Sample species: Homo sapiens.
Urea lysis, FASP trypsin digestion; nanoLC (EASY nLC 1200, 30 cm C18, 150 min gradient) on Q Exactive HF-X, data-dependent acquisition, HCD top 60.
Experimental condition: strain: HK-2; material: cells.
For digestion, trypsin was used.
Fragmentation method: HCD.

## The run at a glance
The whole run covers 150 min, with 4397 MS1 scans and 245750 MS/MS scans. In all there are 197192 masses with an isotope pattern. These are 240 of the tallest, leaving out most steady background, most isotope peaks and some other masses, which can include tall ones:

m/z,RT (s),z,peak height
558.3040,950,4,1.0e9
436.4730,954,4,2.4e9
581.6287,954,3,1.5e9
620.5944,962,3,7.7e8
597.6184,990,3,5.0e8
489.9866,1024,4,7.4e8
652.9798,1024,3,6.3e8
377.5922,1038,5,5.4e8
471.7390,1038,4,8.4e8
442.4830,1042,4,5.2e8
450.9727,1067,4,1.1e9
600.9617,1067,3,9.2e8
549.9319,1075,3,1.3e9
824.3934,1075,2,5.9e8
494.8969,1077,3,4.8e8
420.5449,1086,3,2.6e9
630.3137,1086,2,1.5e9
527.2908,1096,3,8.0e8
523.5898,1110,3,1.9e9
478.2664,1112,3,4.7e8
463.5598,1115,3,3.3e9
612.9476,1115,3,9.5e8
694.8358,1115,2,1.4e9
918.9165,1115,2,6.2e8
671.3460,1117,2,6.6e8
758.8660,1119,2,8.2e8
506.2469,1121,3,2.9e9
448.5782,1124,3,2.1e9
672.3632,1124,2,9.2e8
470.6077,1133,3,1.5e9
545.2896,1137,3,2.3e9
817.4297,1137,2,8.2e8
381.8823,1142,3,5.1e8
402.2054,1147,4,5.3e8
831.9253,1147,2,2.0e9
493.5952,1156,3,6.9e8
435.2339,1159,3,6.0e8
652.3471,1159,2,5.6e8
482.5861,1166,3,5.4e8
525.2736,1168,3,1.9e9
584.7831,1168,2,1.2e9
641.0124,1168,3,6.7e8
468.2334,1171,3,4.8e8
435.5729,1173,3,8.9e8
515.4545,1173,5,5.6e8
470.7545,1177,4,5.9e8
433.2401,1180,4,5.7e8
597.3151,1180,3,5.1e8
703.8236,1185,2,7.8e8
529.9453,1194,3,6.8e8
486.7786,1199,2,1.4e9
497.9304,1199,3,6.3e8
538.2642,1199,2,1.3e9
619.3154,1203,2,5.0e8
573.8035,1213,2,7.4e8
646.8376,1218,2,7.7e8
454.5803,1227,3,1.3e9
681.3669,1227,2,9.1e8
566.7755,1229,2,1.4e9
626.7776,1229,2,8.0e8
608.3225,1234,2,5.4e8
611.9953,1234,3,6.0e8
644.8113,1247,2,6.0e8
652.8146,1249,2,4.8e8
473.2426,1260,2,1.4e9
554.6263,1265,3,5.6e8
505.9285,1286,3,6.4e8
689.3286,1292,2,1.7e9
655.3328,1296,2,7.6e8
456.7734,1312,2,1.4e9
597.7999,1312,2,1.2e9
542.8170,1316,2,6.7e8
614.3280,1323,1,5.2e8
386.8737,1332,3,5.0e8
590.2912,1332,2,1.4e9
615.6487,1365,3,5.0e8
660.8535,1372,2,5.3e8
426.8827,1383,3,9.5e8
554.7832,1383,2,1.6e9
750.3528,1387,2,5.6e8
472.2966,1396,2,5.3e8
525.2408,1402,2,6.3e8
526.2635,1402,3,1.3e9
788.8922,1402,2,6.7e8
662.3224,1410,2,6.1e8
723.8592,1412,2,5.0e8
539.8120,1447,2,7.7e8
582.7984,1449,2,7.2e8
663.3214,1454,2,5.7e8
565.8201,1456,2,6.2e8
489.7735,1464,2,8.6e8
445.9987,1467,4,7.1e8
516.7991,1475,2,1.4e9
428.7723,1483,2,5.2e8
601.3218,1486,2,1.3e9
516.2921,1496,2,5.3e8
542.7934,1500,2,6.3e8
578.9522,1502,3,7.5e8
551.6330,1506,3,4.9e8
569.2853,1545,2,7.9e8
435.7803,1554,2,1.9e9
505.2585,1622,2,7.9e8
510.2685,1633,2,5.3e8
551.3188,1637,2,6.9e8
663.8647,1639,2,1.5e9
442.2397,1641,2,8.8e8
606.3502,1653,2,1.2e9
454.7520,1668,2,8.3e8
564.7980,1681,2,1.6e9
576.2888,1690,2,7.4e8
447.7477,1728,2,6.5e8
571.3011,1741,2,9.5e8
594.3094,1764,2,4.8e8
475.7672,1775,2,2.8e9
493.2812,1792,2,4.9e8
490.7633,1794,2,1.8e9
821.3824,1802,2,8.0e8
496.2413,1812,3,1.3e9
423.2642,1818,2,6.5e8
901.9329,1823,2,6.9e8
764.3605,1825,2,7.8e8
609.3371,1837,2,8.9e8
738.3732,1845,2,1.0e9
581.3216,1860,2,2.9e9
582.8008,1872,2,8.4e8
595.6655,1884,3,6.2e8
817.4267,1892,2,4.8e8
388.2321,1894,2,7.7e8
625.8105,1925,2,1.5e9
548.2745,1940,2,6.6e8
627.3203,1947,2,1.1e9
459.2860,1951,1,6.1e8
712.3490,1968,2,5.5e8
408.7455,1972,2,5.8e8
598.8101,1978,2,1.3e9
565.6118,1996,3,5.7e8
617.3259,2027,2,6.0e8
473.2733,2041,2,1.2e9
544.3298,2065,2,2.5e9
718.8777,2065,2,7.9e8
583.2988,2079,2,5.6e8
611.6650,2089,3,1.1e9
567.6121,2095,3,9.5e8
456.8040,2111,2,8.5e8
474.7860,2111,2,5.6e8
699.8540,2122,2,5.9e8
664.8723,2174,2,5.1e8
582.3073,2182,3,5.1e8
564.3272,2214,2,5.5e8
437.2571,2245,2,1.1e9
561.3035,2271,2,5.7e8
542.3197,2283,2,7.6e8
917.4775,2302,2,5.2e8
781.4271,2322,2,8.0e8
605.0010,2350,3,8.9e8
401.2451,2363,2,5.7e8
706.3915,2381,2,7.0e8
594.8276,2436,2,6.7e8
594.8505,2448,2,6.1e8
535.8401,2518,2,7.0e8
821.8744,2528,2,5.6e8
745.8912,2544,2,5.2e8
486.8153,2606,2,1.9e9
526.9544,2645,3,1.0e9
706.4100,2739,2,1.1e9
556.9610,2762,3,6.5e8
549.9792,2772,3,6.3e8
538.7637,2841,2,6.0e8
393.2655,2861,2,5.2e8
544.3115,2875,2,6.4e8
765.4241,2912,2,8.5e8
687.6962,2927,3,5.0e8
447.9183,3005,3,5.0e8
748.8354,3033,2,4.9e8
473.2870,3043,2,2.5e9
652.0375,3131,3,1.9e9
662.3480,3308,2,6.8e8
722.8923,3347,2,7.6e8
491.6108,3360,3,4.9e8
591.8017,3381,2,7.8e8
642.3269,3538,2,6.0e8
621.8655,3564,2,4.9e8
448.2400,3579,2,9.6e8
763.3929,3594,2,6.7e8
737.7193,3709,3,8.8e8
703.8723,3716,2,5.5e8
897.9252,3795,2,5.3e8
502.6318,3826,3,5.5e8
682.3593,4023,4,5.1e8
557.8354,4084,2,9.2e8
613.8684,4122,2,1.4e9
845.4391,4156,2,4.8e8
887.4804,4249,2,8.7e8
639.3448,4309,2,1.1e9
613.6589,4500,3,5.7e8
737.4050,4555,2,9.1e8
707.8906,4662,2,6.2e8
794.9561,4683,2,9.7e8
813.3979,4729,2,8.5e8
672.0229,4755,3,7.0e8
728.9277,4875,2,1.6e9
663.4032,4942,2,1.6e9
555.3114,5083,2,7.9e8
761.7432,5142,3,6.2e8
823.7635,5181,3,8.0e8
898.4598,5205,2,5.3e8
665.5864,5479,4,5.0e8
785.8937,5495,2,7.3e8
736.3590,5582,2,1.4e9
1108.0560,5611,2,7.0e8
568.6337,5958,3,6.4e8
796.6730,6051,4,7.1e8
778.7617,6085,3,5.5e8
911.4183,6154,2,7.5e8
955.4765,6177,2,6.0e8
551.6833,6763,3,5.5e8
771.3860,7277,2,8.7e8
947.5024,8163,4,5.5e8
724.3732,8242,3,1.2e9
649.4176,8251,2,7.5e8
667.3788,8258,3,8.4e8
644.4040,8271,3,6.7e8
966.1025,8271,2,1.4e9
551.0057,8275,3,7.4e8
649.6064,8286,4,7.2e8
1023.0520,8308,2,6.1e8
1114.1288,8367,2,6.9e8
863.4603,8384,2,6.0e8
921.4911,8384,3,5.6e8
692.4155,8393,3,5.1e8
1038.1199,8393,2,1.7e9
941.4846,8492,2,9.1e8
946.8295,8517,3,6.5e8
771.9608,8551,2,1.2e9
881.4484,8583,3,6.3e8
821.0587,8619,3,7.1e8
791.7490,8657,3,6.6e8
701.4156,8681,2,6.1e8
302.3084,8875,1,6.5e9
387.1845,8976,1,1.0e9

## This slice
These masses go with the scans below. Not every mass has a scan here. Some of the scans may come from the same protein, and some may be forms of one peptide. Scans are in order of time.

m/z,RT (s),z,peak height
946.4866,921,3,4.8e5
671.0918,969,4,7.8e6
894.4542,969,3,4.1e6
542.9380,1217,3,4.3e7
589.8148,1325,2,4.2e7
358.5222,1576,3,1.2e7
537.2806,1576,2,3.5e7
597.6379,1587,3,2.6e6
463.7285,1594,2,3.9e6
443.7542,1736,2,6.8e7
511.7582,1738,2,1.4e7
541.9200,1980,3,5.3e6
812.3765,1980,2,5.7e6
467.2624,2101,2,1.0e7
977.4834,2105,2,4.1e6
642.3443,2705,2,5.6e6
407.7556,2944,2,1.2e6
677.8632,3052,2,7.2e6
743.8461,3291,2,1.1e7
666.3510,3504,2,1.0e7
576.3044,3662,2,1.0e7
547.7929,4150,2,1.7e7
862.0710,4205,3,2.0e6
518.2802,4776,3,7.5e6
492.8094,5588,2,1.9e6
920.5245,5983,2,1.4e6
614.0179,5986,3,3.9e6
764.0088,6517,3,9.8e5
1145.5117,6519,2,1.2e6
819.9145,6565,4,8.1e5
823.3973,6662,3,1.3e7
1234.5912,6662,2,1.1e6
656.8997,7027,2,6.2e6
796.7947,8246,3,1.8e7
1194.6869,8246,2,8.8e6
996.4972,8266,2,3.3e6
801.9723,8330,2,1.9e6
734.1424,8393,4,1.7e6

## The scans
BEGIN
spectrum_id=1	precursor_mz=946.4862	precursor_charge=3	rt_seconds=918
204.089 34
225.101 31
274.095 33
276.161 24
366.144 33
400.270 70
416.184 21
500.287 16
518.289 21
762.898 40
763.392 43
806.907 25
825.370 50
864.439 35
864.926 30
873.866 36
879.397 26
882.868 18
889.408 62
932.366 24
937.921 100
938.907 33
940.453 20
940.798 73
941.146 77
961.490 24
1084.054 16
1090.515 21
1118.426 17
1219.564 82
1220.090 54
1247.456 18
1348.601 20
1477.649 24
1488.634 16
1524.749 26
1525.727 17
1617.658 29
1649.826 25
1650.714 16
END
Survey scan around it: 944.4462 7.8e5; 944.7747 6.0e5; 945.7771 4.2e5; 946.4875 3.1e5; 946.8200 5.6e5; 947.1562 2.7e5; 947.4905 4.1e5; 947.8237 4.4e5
Matches:
  QRQEEPPPGPQRPDQSAAAAGPGDPKR, probability 60%
Annotation: 400.270 (y3), 806.907 (b14^2), 940.453 (p-18^3), 940.798 (p-17^3), 1084.054 (y22^2), 1219.564 (b24^2)
Probably mixed in: DKGDEEEEGEEKLEEK [z=2] - 961.490 (y8), 1247.456 (b11), 1477.649 (y12), 1488.634 (b13)

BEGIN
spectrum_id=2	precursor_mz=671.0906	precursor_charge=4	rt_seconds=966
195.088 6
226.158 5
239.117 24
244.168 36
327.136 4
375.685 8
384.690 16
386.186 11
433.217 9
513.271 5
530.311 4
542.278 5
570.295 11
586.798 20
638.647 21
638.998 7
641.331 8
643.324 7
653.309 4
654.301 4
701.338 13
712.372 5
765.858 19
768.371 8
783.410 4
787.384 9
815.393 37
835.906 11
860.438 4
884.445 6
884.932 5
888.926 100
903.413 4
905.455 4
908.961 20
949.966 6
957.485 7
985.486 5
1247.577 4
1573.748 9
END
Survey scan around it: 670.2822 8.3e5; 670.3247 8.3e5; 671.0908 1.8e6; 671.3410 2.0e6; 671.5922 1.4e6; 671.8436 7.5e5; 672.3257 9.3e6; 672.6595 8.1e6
Matches:
  QRQEEPPPGPQRPDQSAAAAGPGDPK, probability 90%
Annotation: 226.158 (y2-18), 244.168 (y2), 327.136 (int GPGD), 375.685 (b6-18^2), 384.690 (b6^2), 433.217 (b7^2), 513.271 (y5), 542.278 (b4), 570.295 (y6), 641.331 (y7), 653.309 (b5-18), 654.301 (b5-17), 712.372 (y8), 768.371 (b6), 783.410 (y9), 860.438 (y18^2), 905.455 (b16-18^2), 908.961 (y19^2), 949.966 (b17^2), 957.485 (y20^2), 985.486 (b18^2)

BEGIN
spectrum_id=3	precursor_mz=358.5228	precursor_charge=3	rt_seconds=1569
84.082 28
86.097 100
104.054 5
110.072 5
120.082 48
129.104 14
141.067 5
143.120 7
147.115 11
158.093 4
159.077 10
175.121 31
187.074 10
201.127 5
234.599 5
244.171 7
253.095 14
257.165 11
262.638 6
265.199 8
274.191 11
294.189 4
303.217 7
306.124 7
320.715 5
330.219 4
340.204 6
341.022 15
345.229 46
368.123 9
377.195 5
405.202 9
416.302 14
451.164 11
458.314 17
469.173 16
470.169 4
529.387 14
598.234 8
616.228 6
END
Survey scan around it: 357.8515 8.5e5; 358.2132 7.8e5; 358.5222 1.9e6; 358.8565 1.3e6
Matches:
  DHDTFLAVR, probability 99%
Annotation: 86.097 (immonium L/I), 110.072 (immonium H), 120.082 (immonium F), 158.093 (y1-17), 175.121 (y1), 253.095 (b2), 257.165 (y2-17), 274.191 (y2), 345.229 (y3), 368.123 (b3), 451.164 (b4-18), 458.314 (y4), 469.173 (b4), 598.234 (b5-18)

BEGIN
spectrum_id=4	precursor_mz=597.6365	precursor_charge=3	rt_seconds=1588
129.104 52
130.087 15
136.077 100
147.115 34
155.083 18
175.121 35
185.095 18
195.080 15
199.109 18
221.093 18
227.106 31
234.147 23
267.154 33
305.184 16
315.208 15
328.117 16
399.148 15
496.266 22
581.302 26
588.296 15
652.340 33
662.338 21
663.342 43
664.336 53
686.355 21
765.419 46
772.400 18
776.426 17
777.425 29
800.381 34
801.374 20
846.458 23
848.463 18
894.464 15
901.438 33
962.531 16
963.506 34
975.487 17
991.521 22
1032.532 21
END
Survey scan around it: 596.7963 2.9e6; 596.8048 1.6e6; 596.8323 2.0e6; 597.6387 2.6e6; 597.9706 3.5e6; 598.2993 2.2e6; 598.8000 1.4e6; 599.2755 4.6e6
Matches:
  LYHGNTNPELAFESAK, probability 90%
Annotation: 129.104 (y1-18), 130.087 (y1-17), 136.077 (immonium Y), 147.115 (y1), 305.184 (y3), 496.266 (y9^2), 581.302 (y5), 652.340 (y6), 765.419 (y7), 800.381 (b7), 894.464 (y8), 991.521 (y9)

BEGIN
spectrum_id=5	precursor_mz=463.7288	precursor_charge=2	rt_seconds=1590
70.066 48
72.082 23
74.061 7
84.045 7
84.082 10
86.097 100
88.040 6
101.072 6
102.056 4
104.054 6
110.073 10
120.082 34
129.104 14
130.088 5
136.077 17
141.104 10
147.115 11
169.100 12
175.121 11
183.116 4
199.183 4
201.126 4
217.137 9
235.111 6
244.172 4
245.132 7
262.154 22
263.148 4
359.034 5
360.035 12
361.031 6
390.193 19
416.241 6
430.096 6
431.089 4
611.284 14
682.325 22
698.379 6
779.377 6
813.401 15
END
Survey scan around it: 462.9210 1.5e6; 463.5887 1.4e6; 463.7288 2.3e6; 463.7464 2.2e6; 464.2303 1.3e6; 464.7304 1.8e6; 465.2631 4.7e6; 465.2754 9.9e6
Matches:
  FPAFSDSR, probability 99%
Annotation: 70.066 (immonium P), 88.040 (immonium D), 120.082 (immonium F), 175.121 (y1), 217.137 (a2), 245.132 (b2), 262.154 (y2), 390.193 (y7^2), 611.284 (y5), 682.325 (y6), 779.377 (y7)

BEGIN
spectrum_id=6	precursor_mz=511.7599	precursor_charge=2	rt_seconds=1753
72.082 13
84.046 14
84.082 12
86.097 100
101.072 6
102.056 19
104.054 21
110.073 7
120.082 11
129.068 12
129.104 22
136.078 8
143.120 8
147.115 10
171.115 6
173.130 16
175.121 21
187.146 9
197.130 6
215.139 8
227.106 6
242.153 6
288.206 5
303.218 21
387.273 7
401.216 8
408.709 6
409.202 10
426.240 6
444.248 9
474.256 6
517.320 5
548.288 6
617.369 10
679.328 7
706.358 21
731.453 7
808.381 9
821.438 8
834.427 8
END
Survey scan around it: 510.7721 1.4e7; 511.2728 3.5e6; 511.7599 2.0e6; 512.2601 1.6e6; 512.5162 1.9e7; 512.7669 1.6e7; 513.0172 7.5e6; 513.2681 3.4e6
Matches:
  LTEMFPER, probability 98%
Annotation: 84.046 (immonium E-18), 86.097 (immonium L/I), 102.056 (immonium E), 104.054 (immonium M), 120.082 (immonium F), 175.121 (y1), 187.146 (a2), 197.130 (b2-18), 215.139 (b2), 227.106 (int PE), 401.216 (y3), 548.288 (y4), 679.328 (y5), 808.381 (y6)

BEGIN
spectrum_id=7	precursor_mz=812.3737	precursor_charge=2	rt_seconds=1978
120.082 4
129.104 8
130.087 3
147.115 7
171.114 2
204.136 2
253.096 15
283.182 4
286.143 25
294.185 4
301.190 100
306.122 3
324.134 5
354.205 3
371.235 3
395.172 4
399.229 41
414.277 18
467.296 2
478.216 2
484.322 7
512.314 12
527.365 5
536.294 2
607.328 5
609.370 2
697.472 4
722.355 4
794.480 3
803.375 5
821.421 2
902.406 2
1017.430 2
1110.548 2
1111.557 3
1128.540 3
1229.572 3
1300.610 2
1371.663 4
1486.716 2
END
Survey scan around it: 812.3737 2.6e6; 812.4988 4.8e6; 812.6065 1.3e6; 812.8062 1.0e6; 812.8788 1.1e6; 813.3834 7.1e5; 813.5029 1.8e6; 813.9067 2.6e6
Matches:
  HDAATC(cam)FVDAGNAFK, probability 99%
Annotation: 120.082 (immonium F), 129.104 (y1-18), 130.087 (y1-17), 147.115 (y1), 253.096 (b2), 286.143 (int VDA), 294.185 (y2), 306.122 (b3-18), 324.134 (b3), 395.172 (b4), 536.294 (y5), 607.328 (y6), 722.355 (y7), 803.375 (p-18^2), 821.421 (y8), 1017.430 (b9), 1229.572 (y11), 1300.610 (y12), 1371.663 (y13)

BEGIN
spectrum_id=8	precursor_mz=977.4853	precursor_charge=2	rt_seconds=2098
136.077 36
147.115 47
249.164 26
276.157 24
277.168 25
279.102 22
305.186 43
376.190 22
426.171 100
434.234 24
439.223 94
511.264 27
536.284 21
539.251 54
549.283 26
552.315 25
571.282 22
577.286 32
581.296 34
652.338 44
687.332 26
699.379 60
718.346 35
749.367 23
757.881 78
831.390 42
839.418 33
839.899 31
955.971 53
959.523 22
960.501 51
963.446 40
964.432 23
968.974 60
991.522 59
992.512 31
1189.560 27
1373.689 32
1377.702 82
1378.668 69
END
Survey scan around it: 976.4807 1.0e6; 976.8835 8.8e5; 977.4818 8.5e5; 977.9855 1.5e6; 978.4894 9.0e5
Compared with scan 4, this peptide measures about 163.07 Da heavier. The peaks in common include that scan's y1, y3, y5, y6 and y9. Shifted by that mass: that scan's b7 to 963.446 (b8 here).
Matches:
  YLYHGNTNPELAFESAK, probability 90%
Annotation: 136.077 (immonium Y), 147.115 (y1), 249.164 (a2), 305.186 (y3), 434.234 (y4), 439.223 (y8-17^2), 577.286 (b4), 581.296 (y5), 652.338 (y6), 687.332 (b12^2), 749.367 (y14-17^2), 757.881 (y14^2), 831.390 (b7-18), 963.446 (b8), 968.974 (p-17^2), 991.522 (y9)

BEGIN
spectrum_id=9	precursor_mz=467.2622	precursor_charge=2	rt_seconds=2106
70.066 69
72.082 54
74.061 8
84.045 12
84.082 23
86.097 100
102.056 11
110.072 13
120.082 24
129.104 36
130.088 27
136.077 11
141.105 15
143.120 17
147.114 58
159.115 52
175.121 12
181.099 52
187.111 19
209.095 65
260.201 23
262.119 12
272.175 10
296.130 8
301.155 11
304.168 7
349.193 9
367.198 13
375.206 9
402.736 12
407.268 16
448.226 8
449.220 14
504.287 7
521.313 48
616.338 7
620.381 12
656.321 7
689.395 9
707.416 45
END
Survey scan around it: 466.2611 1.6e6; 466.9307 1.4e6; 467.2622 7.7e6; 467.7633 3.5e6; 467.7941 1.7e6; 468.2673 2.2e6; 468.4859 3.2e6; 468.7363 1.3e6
Matches:
  EPSVNFLK, probability 99%
Annotation: 70.066 (immonium P), 72.082 (immonium V), 84.045 (immonium E-18), 84.082 (immonium K-17), 86.097 (immonium L/I), 102.056 (a1), 120.082 (immonium F), 129.104 (y1-18), 130.088 (y1-17), 147.114 (y1), 159.115 (int SV-28), 187.111 (int SV), 209.095 (b2-18), 260.201 (y2), 262.119 (int NF), 296.130 (b3-18), 301.155 (int SVN), 375.206 (int NFL), 402.736 (y7^2), 407.268 (y3), 448.226 (int SVNF), 504.287 (y4-17), 521.313 (y4), 620.381 (y5), 689.395 (y6-18), 707.416 (y6)

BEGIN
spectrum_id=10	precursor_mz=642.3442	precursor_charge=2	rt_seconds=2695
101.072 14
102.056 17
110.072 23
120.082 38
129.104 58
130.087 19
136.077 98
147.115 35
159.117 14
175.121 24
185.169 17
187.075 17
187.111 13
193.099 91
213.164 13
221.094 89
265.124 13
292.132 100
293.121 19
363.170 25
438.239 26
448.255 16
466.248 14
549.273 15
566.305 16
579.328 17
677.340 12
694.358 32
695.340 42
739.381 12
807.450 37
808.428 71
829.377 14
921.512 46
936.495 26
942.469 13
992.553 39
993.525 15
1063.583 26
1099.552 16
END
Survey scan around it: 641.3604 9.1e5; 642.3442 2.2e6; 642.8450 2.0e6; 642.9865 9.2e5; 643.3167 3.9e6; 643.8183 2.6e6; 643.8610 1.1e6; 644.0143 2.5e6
Matches:
  GYAALLEQYQK, probability 99%
Annotation: 101.072 (immonium Q), 102.056 (immonium E), 129.104 (y1-18), 130.087 (y1-17), 136.077 (immonium Y), 147.115 (y1), 193.099 (a2), 221.094 (b2), 292.132 (b3), 363.170 (b4), 438.239 (y3), 549.273 (y4-17), 566.305 (y4), 695.340 (y5), 808.428 (y6), 921.512 (y7), 992.553 (y8), 1063.583 (y9)

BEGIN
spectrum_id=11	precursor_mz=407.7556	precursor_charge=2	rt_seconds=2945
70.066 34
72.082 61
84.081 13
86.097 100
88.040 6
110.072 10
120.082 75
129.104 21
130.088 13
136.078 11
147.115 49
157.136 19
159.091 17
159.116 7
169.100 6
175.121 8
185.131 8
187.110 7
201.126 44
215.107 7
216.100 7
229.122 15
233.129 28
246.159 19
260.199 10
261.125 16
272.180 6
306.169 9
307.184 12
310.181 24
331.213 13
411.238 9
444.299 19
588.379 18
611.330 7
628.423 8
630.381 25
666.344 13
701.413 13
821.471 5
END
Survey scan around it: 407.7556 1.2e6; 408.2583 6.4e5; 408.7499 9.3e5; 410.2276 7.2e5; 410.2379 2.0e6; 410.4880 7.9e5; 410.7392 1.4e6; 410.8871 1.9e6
Matches:
  LAWIVGR, probability 90%
Annotation: 72.082 (immonium V), 86.097 (immonium L/I), 157.136 (a2), 159.091 (immonium W), 175.121 (y1), 185.131 (b2), 307.184 (y5-17^2), 331.213 (y3), 444.299 (y4), 630.381 (y5), 701.413 (y6)

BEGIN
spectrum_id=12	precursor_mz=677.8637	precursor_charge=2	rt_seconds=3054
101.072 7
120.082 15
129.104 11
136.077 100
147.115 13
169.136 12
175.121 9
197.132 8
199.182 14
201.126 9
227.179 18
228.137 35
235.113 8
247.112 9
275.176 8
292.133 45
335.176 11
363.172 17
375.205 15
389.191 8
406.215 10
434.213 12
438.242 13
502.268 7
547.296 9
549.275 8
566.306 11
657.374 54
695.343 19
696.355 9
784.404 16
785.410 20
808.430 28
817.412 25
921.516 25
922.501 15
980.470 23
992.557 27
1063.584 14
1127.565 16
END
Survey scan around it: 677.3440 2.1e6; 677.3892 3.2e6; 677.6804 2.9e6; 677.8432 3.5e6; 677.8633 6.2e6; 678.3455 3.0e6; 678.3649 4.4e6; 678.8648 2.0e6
Compared with scan 10, the neutral mass is about 71.04 Da heavier. Shared peaks include that scan's y1, y3, y4, y5, y6, y7, y8 and y9. Moved by the same mass: that scan's b2 to 292.133 (b3 here), b3 to 363.172 (b4 here), b4 to 434.213 (b5 here).
Matches:
  AGYAALLEQYQK, probability 99%
Annotation: 101.072 (a2), 129.104 (y1-18), 136.077 (immonium Y), 147.115 (y1), 199.182 (int LL-28), 227.179 (int LL), 275.176 (y2), 292.133 (b3), 335.176 (a4), 363.172 (b4), 406.215 (a5), 434.213 (b5), 438.242 (y3), 547.296 (b6), 549.275 (y4-17), 566.306 (y4), 695.343 (y5), 808.430 (y6), 921.516 (y7), 992.557 (y8), 1063.584 (y9)

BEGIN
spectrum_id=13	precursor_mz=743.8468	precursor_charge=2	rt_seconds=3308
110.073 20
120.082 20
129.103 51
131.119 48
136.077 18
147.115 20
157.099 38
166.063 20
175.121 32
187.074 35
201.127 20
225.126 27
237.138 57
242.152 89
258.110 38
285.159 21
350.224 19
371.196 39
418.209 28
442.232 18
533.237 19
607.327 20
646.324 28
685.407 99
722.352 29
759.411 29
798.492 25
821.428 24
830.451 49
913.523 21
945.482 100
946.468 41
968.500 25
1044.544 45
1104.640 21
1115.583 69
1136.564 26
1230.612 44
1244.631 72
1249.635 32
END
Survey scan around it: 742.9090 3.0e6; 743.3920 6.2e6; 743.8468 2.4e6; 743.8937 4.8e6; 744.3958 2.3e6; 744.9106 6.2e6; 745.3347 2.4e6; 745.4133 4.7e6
Relative to scan 7, this peptide measures about 137.05 Da lighter. The peaks in common include scan 7's y1, y6, y7 and y8. Moved by the same mass: scan 7's b3 to 187.074 (b2 here).
Matches:
  DAATC(cam)FVDAGNAFK, probability 90%
Annotation: 120.082 (immonium F), 129.103 (y1-18), 147.115 (y1), 187.074 (b2), 258.110 (b3), 607.327 (y6), 722.352 (y7), 821.428 (y8), 968.500 (y9)

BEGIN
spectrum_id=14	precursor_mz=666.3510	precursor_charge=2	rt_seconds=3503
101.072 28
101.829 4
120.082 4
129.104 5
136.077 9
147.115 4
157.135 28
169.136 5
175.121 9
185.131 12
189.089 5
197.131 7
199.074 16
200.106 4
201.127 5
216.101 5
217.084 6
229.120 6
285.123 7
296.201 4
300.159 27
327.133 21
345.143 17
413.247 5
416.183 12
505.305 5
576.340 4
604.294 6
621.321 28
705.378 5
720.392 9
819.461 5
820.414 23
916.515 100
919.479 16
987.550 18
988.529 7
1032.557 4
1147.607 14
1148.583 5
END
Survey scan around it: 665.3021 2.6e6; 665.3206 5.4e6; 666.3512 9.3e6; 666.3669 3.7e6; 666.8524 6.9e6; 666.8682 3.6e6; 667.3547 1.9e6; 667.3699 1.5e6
Matches:
  DTQAPVVPYWR, probability 99%
Annotation: 101.072 (immonium Q), 136.077 (immonium Y), 169.136 (int PV-28), 175.121 (y1), 189.089 (a2), 197.131 (int PV), 199.074 (b2-18), 200.106 (int QA), 217.084 (b2), 296.201 (int PVV), 327.133 (b3-18), 345.143 (b3), 416.183 (b4), 604.294 (y4-17), 621.321 (y4), 720.392 (y5), 819.461 (y6), 916.515 (y7), 987.550 (y8)

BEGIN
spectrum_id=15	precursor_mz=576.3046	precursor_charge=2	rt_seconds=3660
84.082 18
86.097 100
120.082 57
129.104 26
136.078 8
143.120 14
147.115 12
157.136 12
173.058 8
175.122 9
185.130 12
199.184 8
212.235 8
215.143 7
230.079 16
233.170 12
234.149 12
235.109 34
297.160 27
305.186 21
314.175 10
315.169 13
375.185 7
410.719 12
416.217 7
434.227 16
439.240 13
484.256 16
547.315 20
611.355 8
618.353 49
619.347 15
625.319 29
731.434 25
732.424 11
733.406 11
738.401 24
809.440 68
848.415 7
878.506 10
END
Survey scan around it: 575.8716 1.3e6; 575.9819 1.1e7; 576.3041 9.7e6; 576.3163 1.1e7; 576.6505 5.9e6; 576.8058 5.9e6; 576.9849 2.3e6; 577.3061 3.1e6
Matches:
  GDGIALWYTR, probability 99%
Annotation: 86.097 (immonium L/I), 136.078 (immonium Y), 173.058 (b2), 175.122 (y1), 230.079 (b3), 439.240 (y3), 625.319 (y4), 738.401 (y5), 809.440 (y6)

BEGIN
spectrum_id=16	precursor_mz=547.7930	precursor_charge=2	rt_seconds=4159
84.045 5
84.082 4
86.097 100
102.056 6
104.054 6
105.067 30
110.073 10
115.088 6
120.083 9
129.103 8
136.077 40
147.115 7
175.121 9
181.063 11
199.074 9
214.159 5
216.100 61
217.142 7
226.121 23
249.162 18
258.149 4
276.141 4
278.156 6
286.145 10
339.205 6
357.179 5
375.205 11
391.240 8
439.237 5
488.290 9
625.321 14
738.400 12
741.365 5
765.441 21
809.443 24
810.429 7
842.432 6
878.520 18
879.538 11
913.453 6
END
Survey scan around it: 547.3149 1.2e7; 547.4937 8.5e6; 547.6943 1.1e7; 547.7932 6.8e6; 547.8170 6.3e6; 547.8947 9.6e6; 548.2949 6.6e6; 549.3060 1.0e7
Against scan 15, this peptide measures about 57.02 Da lighter. The peaks in common include scan 15's y1, y3, y4, y5 and y6.
Matches:
  DGIALWYTR, probability 99%
Annotation: 86.097 (immonium L/I), 136.077 (immonium Y), 175.121 (y1), 258.149 (a3), 286.145 (b3), 357.179 (b4), 439.237 (y3), 625.321 (y4), 738.400 (y5), 809.443 (y6)

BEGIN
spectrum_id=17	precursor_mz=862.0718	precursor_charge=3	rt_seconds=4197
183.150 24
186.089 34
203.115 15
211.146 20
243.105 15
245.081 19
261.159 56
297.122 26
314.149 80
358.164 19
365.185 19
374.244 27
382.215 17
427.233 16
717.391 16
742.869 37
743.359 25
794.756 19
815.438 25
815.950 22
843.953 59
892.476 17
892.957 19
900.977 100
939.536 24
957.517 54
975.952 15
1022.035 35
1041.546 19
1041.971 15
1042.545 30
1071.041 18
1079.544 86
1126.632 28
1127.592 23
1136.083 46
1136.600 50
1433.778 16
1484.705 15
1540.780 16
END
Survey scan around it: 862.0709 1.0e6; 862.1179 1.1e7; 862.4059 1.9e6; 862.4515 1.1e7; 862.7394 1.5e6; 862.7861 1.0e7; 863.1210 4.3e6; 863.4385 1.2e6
Matches:
  EYPIMYSTDPENGHIFNC(cam)IQR, probability 40%
Annotation: 742.869 (y12^2), 975.952 (y16^2), 1484.705 (y12)

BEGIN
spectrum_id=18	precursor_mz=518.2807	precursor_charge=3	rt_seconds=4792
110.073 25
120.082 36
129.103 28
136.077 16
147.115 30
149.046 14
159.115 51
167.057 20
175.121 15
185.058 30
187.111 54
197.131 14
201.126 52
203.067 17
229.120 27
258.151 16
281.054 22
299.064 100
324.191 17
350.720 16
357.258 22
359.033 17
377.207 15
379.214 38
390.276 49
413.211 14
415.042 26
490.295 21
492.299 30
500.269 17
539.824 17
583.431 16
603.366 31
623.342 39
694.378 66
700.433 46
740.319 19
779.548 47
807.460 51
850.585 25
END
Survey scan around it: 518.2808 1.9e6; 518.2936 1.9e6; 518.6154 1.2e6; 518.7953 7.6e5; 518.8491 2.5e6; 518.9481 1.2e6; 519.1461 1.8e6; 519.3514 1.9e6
Matches:
  DDMIHQLPLLTEK, probability 99%
Annotation: 110.073 (immonium H), 129.103 (y1-18), 147.115 (y1), 203.067 (a2), 258.151 (y2-18), 350.720 (y6^2), 377.207 (y3), 490.295 (y4), 539.824 (y9^2), 700.433 (y6), 740.319 (b6)

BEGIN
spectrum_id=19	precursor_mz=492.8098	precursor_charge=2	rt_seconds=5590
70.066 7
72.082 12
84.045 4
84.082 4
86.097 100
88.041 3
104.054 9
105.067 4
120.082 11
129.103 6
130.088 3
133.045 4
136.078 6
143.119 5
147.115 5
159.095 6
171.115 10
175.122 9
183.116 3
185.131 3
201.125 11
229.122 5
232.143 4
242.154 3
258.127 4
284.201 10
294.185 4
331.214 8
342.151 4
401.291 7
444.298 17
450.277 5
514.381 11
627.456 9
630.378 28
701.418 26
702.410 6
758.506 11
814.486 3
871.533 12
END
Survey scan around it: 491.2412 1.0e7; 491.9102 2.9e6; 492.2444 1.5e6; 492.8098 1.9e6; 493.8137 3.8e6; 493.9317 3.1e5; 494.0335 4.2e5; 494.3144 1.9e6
Compared with scan 11, the neutral mass is about 170.11 Da heavier. The peaks in common include that scan's y1, y3, y4, y5 and y6.
Matches:
  LGLAWIVGR, probability 99%
Annotation: 72.082 (immonium V), 86.097 (immonium L/I), 143.119 (a2), 159.095 (immonium W), 171.115 (b2), 175.122 (y1), 185.131 (int LA), 232.143 (y2), 242.154 (int GLA), 258.127 (int AW), 284.201 (b3), 331.214 (y3), 444.298 (y4), 630.378 (y5), 701.418 (y6), 871.533 (y8)

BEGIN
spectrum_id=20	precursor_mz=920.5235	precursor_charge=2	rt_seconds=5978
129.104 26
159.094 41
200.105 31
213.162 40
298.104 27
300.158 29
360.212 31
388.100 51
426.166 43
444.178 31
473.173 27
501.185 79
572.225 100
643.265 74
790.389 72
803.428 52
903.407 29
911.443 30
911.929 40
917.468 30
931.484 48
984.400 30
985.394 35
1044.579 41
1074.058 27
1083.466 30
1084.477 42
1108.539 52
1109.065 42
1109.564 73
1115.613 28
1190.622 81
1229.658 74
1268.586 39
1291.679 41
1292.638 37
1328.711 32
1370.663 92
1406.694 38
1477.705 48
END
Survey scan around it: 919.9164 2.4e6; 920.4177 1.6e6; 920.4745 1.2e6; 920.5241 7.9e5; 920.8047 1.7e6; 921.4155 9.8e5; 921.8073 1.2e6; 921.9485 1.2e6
Matches:
  VLVAEVNALQGMAAIGQR, probability 90%
Annotation: 213.162 (b2), 803.428 (y8), 931.484 (y9), 1044.579 (y10), 1115.613 (y11), 1229.658 (y12), 1328.711 (y13)

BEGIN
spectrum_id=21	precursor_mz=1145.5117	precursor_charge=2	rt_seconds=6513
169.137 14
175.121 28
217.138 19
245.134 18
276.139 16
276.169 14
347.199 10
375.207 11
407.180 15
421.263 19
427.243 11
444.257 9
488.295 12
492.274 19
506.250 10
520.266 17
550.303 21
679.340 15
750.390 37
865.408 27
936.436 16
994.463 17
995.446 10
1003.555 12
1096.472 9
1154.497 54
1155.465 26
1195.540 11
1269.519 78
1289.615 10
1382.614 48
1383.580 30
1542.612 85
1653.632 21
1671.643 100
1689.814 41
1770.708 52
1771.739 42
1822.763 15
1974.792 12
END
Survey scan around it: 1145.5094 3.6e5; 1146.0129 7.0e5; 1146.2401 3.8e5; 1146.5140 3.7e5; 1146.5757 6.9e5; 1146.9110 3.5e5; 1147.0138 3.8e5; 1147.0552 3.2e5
Matches:
  LMAGFVEC(cam)LDC(cam)EDAEEFVR, probability 99%
Annotation: 175.121 (y1), 217.138 (a2), 245.134 (b2), 276.139 (int AGF), 375.207 (int AGFV), 407.180 (int MAGF), 421.263 (y3), 520.266 (b5), 550.303 (y4), 679.340 (y5), 750.390 (y6), 865.408 (y7), 994.463 (y8), 1154.497 (y9), 1269.519 (y10), 1382.614 (y11), 1542.612 (y12), 1653.632 (y13-18), 1671.643 (y13), 1770.708 (y14), 1974.792 (y16)

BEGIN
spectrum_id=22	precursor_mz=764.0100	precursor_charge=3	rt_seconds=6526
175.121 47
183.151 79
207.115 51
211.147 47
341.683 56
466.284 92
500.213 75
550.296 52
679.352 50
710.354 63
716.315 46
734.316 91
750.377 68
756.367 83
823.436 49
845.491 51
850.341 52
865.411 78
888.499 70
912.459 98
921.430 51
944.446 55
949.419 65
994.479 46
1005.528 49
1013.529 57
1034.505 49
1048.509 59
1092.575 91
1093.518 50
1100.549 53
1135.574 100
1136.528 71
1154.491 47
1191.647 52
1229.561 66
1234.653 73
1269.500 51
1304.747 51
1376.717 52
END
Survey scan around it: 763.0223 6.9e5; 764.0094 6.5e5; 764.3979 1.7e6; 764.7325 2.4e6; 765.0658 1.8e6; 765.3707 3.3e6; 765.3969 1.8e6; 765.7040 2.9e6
Same neutral mass as scan 21, at another charge and at about the same time. Recurring here: that scan's y1, y4, y5, y6, y7, y9 and y10.
Matches:
  LMAGFVEC(cam)LDC(cam)EDAEEFVR, probability 90%
Annotation: 175.121 (y1), 550.296 (y4), 679.352 (y5), 750.377 (y6), 865.411 (y7), 1136.528 (b10), 1154.491 (y9), 1269.500 (y10)

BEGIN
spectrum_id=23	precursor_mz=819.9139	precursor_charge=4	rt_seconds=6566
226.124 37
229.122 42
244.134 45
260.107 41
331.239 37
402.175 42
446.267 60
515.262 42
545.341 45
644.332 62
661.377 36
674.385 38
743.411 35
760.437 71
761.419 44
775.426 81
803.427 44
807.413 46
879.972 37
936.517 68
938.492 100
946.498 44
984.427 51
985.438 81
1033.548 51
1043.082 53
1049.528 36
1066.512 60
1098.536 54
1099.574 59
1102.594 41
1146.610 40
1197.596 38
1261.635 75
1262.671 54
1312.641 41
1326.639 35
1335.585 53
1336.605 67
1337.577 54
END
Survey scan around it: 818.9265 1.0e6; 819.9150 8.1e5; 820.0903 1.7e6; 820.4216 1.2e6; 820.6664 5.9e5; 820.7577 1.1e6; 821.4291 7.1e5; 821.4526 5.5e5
Matches:
  GENINIC(cam)WSPDGQTIAVGNKDDVVTFIDAK, probability 60%
Annotation: 446.267 (y4), 775.426 (y7-18)

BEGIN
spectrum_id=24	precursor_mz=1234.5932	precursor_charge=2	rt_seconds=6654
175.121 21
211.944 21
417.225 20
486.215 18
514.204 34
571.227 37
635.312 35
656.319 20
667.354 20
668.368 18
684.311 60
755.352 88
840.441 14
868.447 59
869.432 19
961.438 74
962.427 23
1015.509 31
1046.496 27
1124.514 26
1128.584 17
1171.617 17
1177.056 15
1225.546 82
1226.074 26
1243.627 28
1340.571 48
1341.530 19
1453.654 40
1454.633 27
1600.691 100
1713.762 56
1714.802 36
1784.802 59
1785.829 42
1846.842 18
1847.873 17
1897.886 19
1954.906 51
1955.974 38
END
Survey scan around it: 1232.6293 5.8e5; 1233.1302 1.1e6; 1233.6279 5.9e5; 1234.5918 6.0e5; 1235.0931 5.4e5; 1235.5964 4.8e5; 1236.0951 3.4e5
Matches:
  DNFHGLAIFLDTYPNDETTER, probability 99%
Annotation: 175.121 (y1), 514.204 (b4), 571.227 (b5), 656.319 (a6), 684.311 (b6), 755.352 (b7), 840.441 (a8), 868.447 (b8), 961.438 (y8), 1015.509 (b9), 1046.496 (y18^2), 1128.584 (b10), 1177.056 (y20^2), 1225.546 (y10), 1226.074 (p-17^2), 1243.627 (b11), 1340.571 (y11), 1453.654 (y12), 1600.691 (y13), 1713.762 (y14), 1784.802 (y15), 1897.886 (y16), 1954.906 (y17)

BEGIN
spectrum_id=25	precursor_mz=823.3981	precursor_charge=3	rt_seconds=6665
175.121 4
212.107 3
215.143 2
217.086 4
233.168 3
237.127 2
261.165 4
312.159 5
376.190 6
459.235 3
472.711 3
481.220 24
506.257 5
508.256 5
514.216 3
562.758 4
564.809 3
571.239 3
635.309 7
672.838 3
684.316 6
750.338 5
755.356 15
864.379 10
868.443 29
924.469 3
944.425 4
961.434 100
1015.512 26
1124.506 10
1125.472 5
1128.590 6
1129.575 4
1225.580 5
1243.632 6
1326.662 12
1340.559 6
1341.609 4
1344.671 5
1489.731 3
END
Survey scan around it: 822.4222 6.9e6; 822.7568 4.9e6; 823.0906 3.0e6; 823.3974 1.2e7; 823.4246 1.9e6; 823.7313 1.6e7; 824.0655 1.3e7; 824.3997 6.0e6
The same neutral mass as scan 24, in a different charge state and at about the same time. Shared peaks include that scan's b7, b8, b9, b10, b11, y1, y8 and y11.
Matches:
  DNFHGLAIFLDTYPNDETTER, probability 99%
Annotation: 175.121 (y1), 212.107 (int PN), 217.086 (int DT), 233.168 (int IF-28), 261.165 (int IF), 376.190 (int FLD), 472.711 (y8-17^2), 481.220 (y8^2), 506.257 (y4), 508.256 (b9^2), 514.216 (b4), 562.758 (y9^2), 564.809 (b10^2), 571.239 (b5), 635.309 (y5), 672.838 (b12^2), 684.316 (b6), 750.338 (y6), 755.356 (b7), 864.379 (y7), 868.443 (b8), 961.434 (y8), 1015.512 (b9), 1124.506 (y9), 1128.590 (b10), 1243.632 (b11), 1326.662 (b12-18), 1340.559 (y11), 1344.671 (b12), 1489.731 (b13-18)

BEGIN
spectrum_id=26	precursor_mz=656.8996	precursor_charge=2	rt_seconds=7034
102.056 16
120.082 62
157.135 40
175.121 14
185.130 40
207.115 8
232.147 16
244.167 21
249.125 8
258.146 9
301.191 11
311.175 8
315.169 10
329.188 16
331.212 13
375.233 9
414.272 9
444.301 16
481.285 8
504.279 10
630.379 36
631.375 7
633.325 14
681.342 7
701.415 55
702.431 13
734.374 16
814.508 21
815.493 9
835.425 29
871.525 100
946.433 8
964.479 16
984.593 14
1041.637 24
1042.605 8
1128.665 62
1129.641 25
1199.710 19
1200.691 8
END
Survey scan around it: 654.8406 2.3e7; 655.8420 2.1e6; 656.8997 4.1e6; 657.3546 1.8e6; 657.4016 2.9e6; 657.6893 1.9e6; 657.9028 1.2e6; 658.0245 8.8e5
Compared with scan 19, the neutral mass is about 328.18 Da heavier. The peaks in common include scan 19's y1, y2, y3, y4, y5, y6 and y8.
Matches:
  IASGLGLAWIVGR, probability 99%
Annotation: 157.135 (a2), 175.121 (y1), 185.130 (b2), 232.147 (y2), 244.167 (a3), 258.146 (int SGL), 301.191 (a4), 311.175 (b4-18), 315.169 (int SGLG), 329.188 (b4), 331.212 (y3), 444.301 (y4), 481.285 (b6-18), 630.379 (y5), 701.415 (y6), 814.508 (y7), 871.525 (y8), 984.593 (y9), 1041.637 (y10), 1128.665 (y11), 1199.710 (y12)

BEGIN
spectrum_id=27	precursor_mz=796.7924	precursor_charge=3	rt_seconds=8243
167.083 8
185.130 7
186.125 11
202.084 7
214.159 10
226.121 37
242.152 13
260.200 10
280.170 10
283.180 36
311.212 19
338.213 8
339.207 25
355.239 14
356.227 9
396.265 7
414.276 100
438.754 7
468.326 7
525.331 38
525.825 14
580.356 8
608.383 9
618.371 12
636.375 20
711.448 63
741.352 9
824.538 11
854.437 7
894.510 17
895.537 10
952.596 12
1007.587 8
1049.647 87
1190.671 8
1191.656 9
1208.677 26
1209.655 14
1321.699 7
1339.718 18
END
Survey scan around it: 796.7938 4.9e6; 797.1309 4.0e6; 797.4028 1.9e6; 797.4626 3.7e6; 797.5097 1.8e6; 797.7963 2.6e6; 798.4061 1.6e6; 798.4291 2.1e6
Matches:
  QILLGPNTGLSGGMPGALPSLPGKI, probability 99%
Annotation: 185.130 (int AL), 186.125 (int GK), 202.084 (int SGG), 214.159 (a2), 226.121 (int PGA), 242.152 (b2), 260.200 (y2), 283.180 (int PGK), 338.213 (b3-17), 339.207 (int PGAL), 355.239 (b3), 356.227 (y7^2), 396.265 (y4-18), 414.276 (y4), 468.326 (b4), 525.331 (y11^2), 580.356 (int PSLPGK), 711.448 (y7), 824.538 (y8), 894.510 (b9), 952.596 (y10), 1049.647 (y11), 1190.671 (b13-18), 1191.656 (b13-17), 1208.677 (b13), 1321.699 (b14-18), 1339.718 (b14)

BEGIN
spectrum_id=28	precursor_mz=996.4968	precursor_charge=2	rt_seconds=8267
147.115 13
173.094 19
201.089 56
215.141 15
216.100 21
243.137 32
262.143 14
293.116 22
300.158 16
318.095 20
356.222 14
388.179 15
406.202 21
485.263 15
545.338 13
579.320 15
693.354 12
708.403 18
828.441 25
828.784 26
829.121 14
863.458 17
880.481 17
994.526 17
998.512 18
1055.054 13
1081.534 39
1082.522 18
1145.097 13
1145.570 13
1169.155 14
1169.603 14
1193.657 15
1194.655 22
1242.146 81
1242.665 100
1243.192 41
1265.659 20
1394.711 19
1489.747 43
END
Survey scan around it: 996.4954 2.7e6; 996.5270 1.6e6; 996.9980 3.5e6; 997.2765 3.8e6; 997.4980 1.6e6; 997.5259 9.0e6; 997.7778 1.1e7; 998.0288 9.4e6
Matches:
  SDDAFNTTFISTIGIDFK, probability 40%
Annotation: 147.115 (y1), 318.095 (b3), 579.320 (y5), 863.458 (y8-17), 880.481 (y8)

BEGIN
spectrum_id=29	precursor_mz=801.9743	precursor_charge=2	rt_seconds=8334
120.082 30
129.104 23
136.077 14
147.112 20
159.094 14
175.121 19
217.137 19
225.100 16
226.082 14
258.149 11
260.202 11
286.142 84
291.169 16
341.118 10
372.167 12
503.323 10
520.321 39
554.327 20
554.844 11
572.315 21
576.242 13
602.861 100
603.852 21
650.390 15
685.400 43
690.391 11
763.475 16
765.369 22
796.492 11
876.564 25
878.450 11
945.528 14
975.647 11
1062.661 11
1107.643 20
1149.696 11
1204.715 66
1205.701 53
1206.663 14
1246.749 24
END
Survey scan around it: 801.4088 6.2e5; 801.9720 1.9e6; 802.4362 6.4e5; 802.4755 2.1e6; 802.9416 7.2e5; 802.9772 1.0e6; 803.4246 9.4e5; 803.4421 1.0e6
Matches:
  GDLLPPTIYIPYLK, probability 80%
Annotation: 129.104 (y1-18), 136.077 (immonium Y), 147.112 (y1), 258.149 (a3), 260.202 (y2), 286.142 (b3), 520.321 (y4), 554.327 (y9^2), 572.315 (int PPTIY), 602.861 (y10^2), 650.390 (y11-18^2), 685.400 (int PPTIYI), 1107.643 (y9), 1204.715 (y10)

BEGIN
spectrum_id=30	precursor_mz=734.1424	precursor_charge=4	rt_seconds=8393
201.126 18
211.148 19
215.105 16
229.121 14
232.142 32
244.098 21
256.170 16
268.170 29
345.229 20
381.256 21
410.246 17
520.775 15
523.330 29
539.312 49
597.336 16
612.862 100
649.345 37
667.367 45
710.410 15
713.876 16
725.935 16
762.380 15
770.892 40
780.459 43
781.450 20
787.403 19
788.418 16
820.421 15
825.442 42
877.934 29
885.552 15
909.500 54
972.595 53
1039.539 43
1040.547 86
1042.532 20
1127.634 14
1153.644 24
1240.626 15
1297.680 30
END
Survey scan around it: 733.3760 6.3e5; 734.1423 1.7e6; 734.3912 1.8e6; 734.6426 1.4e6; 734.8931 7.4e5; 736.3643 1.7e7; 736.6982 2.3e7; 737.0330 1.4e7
Matches:
  AALPGILSELDVDVNEGSLMELQGHIGR, probability 99%
Annotation: 201.126 (int LS), 211.148 (int LP), 215.105 (int DV), 229.121 (int LD), 232.142 (y2), 256.170 (b3), 268.170 (int LPG), 345.229 (y3), 381.256 (int LPGI), 410.246 (b5), 520.775 (y9^2), 523.330 (b6), 539.312 (y5), 597.336 (int PGILSE), 649.345 (y12^2), 667.367 (y6), 713.876 (y13^2), 762.380 (y14-17^2), 770.892 (y14^2), 780.459 (y7), 820.421 (y15^2), 877.934 (y16^2), 909.500 (y8), 1040.547 (y9), 1153.644 (y10), 1297.680 (y12)

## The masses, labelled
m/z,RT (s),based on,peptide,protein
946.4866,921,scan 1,QRQEEPPPGPQRPDQSAAAAGPGDPKR (uncertain),"TRIR, if the peptide is right"
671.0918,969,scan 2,QRQEEPPPGPQRPDQSAAAAGPGDPK,TRIR
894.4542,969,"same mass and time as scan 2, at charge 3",QRQEEPPPGPQRPDQSAAAAGPGDPK,TRIR
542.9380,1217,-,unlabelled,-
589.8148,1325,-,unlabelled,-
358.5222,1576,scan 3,DHDTFLAVR,LMAN2
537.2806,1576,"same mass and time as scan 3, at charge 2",DHDTFLAVR,LMAN2
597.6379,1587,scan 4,LYHGNTNPELAFESAK,NUP205
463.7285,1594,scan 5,FPAFSDSR,NAPA
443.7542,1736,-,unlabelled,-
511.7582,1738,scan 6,LTEMFPER,TOMM22
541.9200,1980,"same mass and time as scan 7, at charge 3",HDAATC(cam)FVDAGNAFK,NAPA
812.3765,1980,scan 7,HDAATC(cam)FVDAGNAFK,NAPA
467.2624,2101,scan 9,EPSVNFLK,LMAN2
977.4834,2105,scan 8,YLYHGNTNPELAFESAK,NUP205
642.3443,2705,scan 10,GYAALLEQYQK,NAPA
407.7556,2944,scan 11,LAWIVGR,MGST3
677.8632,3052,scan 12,AGYAALLEQYQK,NAPA
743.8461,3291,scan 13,DAATC(cam)FVDAGNAFK,NAPA
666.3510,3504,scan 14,DTQAPVVPYWR,NUP205
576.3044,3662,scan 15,GDGIALWYTR,LMAN2
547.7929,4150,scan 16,DGIALWYTR,LMAN2
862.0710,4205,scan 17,EYPIMYSTDPENGHIFNC(cam)IQR (only a guess),"MGST3, if the peptide is right"
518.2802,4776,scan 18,DDMIHQLPLLTEK,NUP205
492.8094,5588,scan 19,LGLAWIVGR,MGST3
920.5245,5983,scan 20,VLVAEVNALQGMAAIGQR,NUP205
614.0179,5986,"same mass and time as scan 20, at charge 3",VLVAEVNALQGMAAIGQR,NUP205
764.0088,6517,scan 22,LMAGFVEC(cam)LDC(cam)EDAEEFVR,NUP205
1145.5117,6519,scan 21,LMAGFVEC(cam)LDC(cam)EDAEEFVR,NUP205
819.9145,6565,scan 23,GENINIC(cam)WSPDGQTIAVGNKDDVVTFIDAK (uncertain),"THOC3, if the peptide is right"
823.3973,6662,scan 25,DNFHGLAIFLDTYPNDETTER,LMAN2
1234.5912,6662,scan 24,DNFHGLAIFLDTYPNDETTER,LMAN2
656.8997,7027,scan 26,IASGLGLAWIVGR,MGST3
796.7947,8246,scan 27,QILLGPNTGLSGGMPGALPSLPGKI,TOMM22
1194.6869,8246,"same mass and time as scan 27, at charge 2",QILLGPNTGLSGGMPGALPSLPGKI,TOMM22
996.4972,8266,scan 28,SDDAFNTTFISTIGIDFK (only a guess),"RAB10, if the peptide is right"
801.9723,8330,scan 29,GDLLPPTIYIPYLK (uncertain),"NUP205, if the peptide is right"
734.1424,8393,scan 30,AALPGILSELDVDVNEGSLMELQGHIGR,NUP205

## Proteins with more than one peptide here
- Scans 3, 9, 15, 16, 24 and 25: 5 peptides of Vesicular integral-membrane protein VIP36 (LMAN2, Q12907). These scans cover residues 130-139, 152-172, 210-218 and 293-300 of its 356 residues.
- Scans 4, 8, 14, 18, 20, 21, 22 and 30: 7 peptides of Nuclear pore complex protein Nup205 (NUP205, Q92621). These scans cover residues 292-304, 902-918, 947-965, 1235-1252, 1683-1710 and 1798-1808 of its 2012 residues. Scan 29 may belong here too.
- Scans 5, 7, 10, 12 and 13: 5 peptides of Alpha-soluble NSF attachment protein (NAPA, P54920). These scans cover residues 79-93, 169-180 and 232-239 of its 295 residues.
- Scans 6 and 27: 2 peptides of Mitochondrial import receptor subunit TOM22 homolog (TOMM22, Q9NS69). These scans cover residues 51-58 and 118-142 of its 142 residues.
- Scans 11, 19 and 26: 3 peptides of Glutathione S-transferase 3, mitochondrial (MGST3, O14880). These scans cover residues 85-97 of its 152 residues. Scan 17 may belong here too.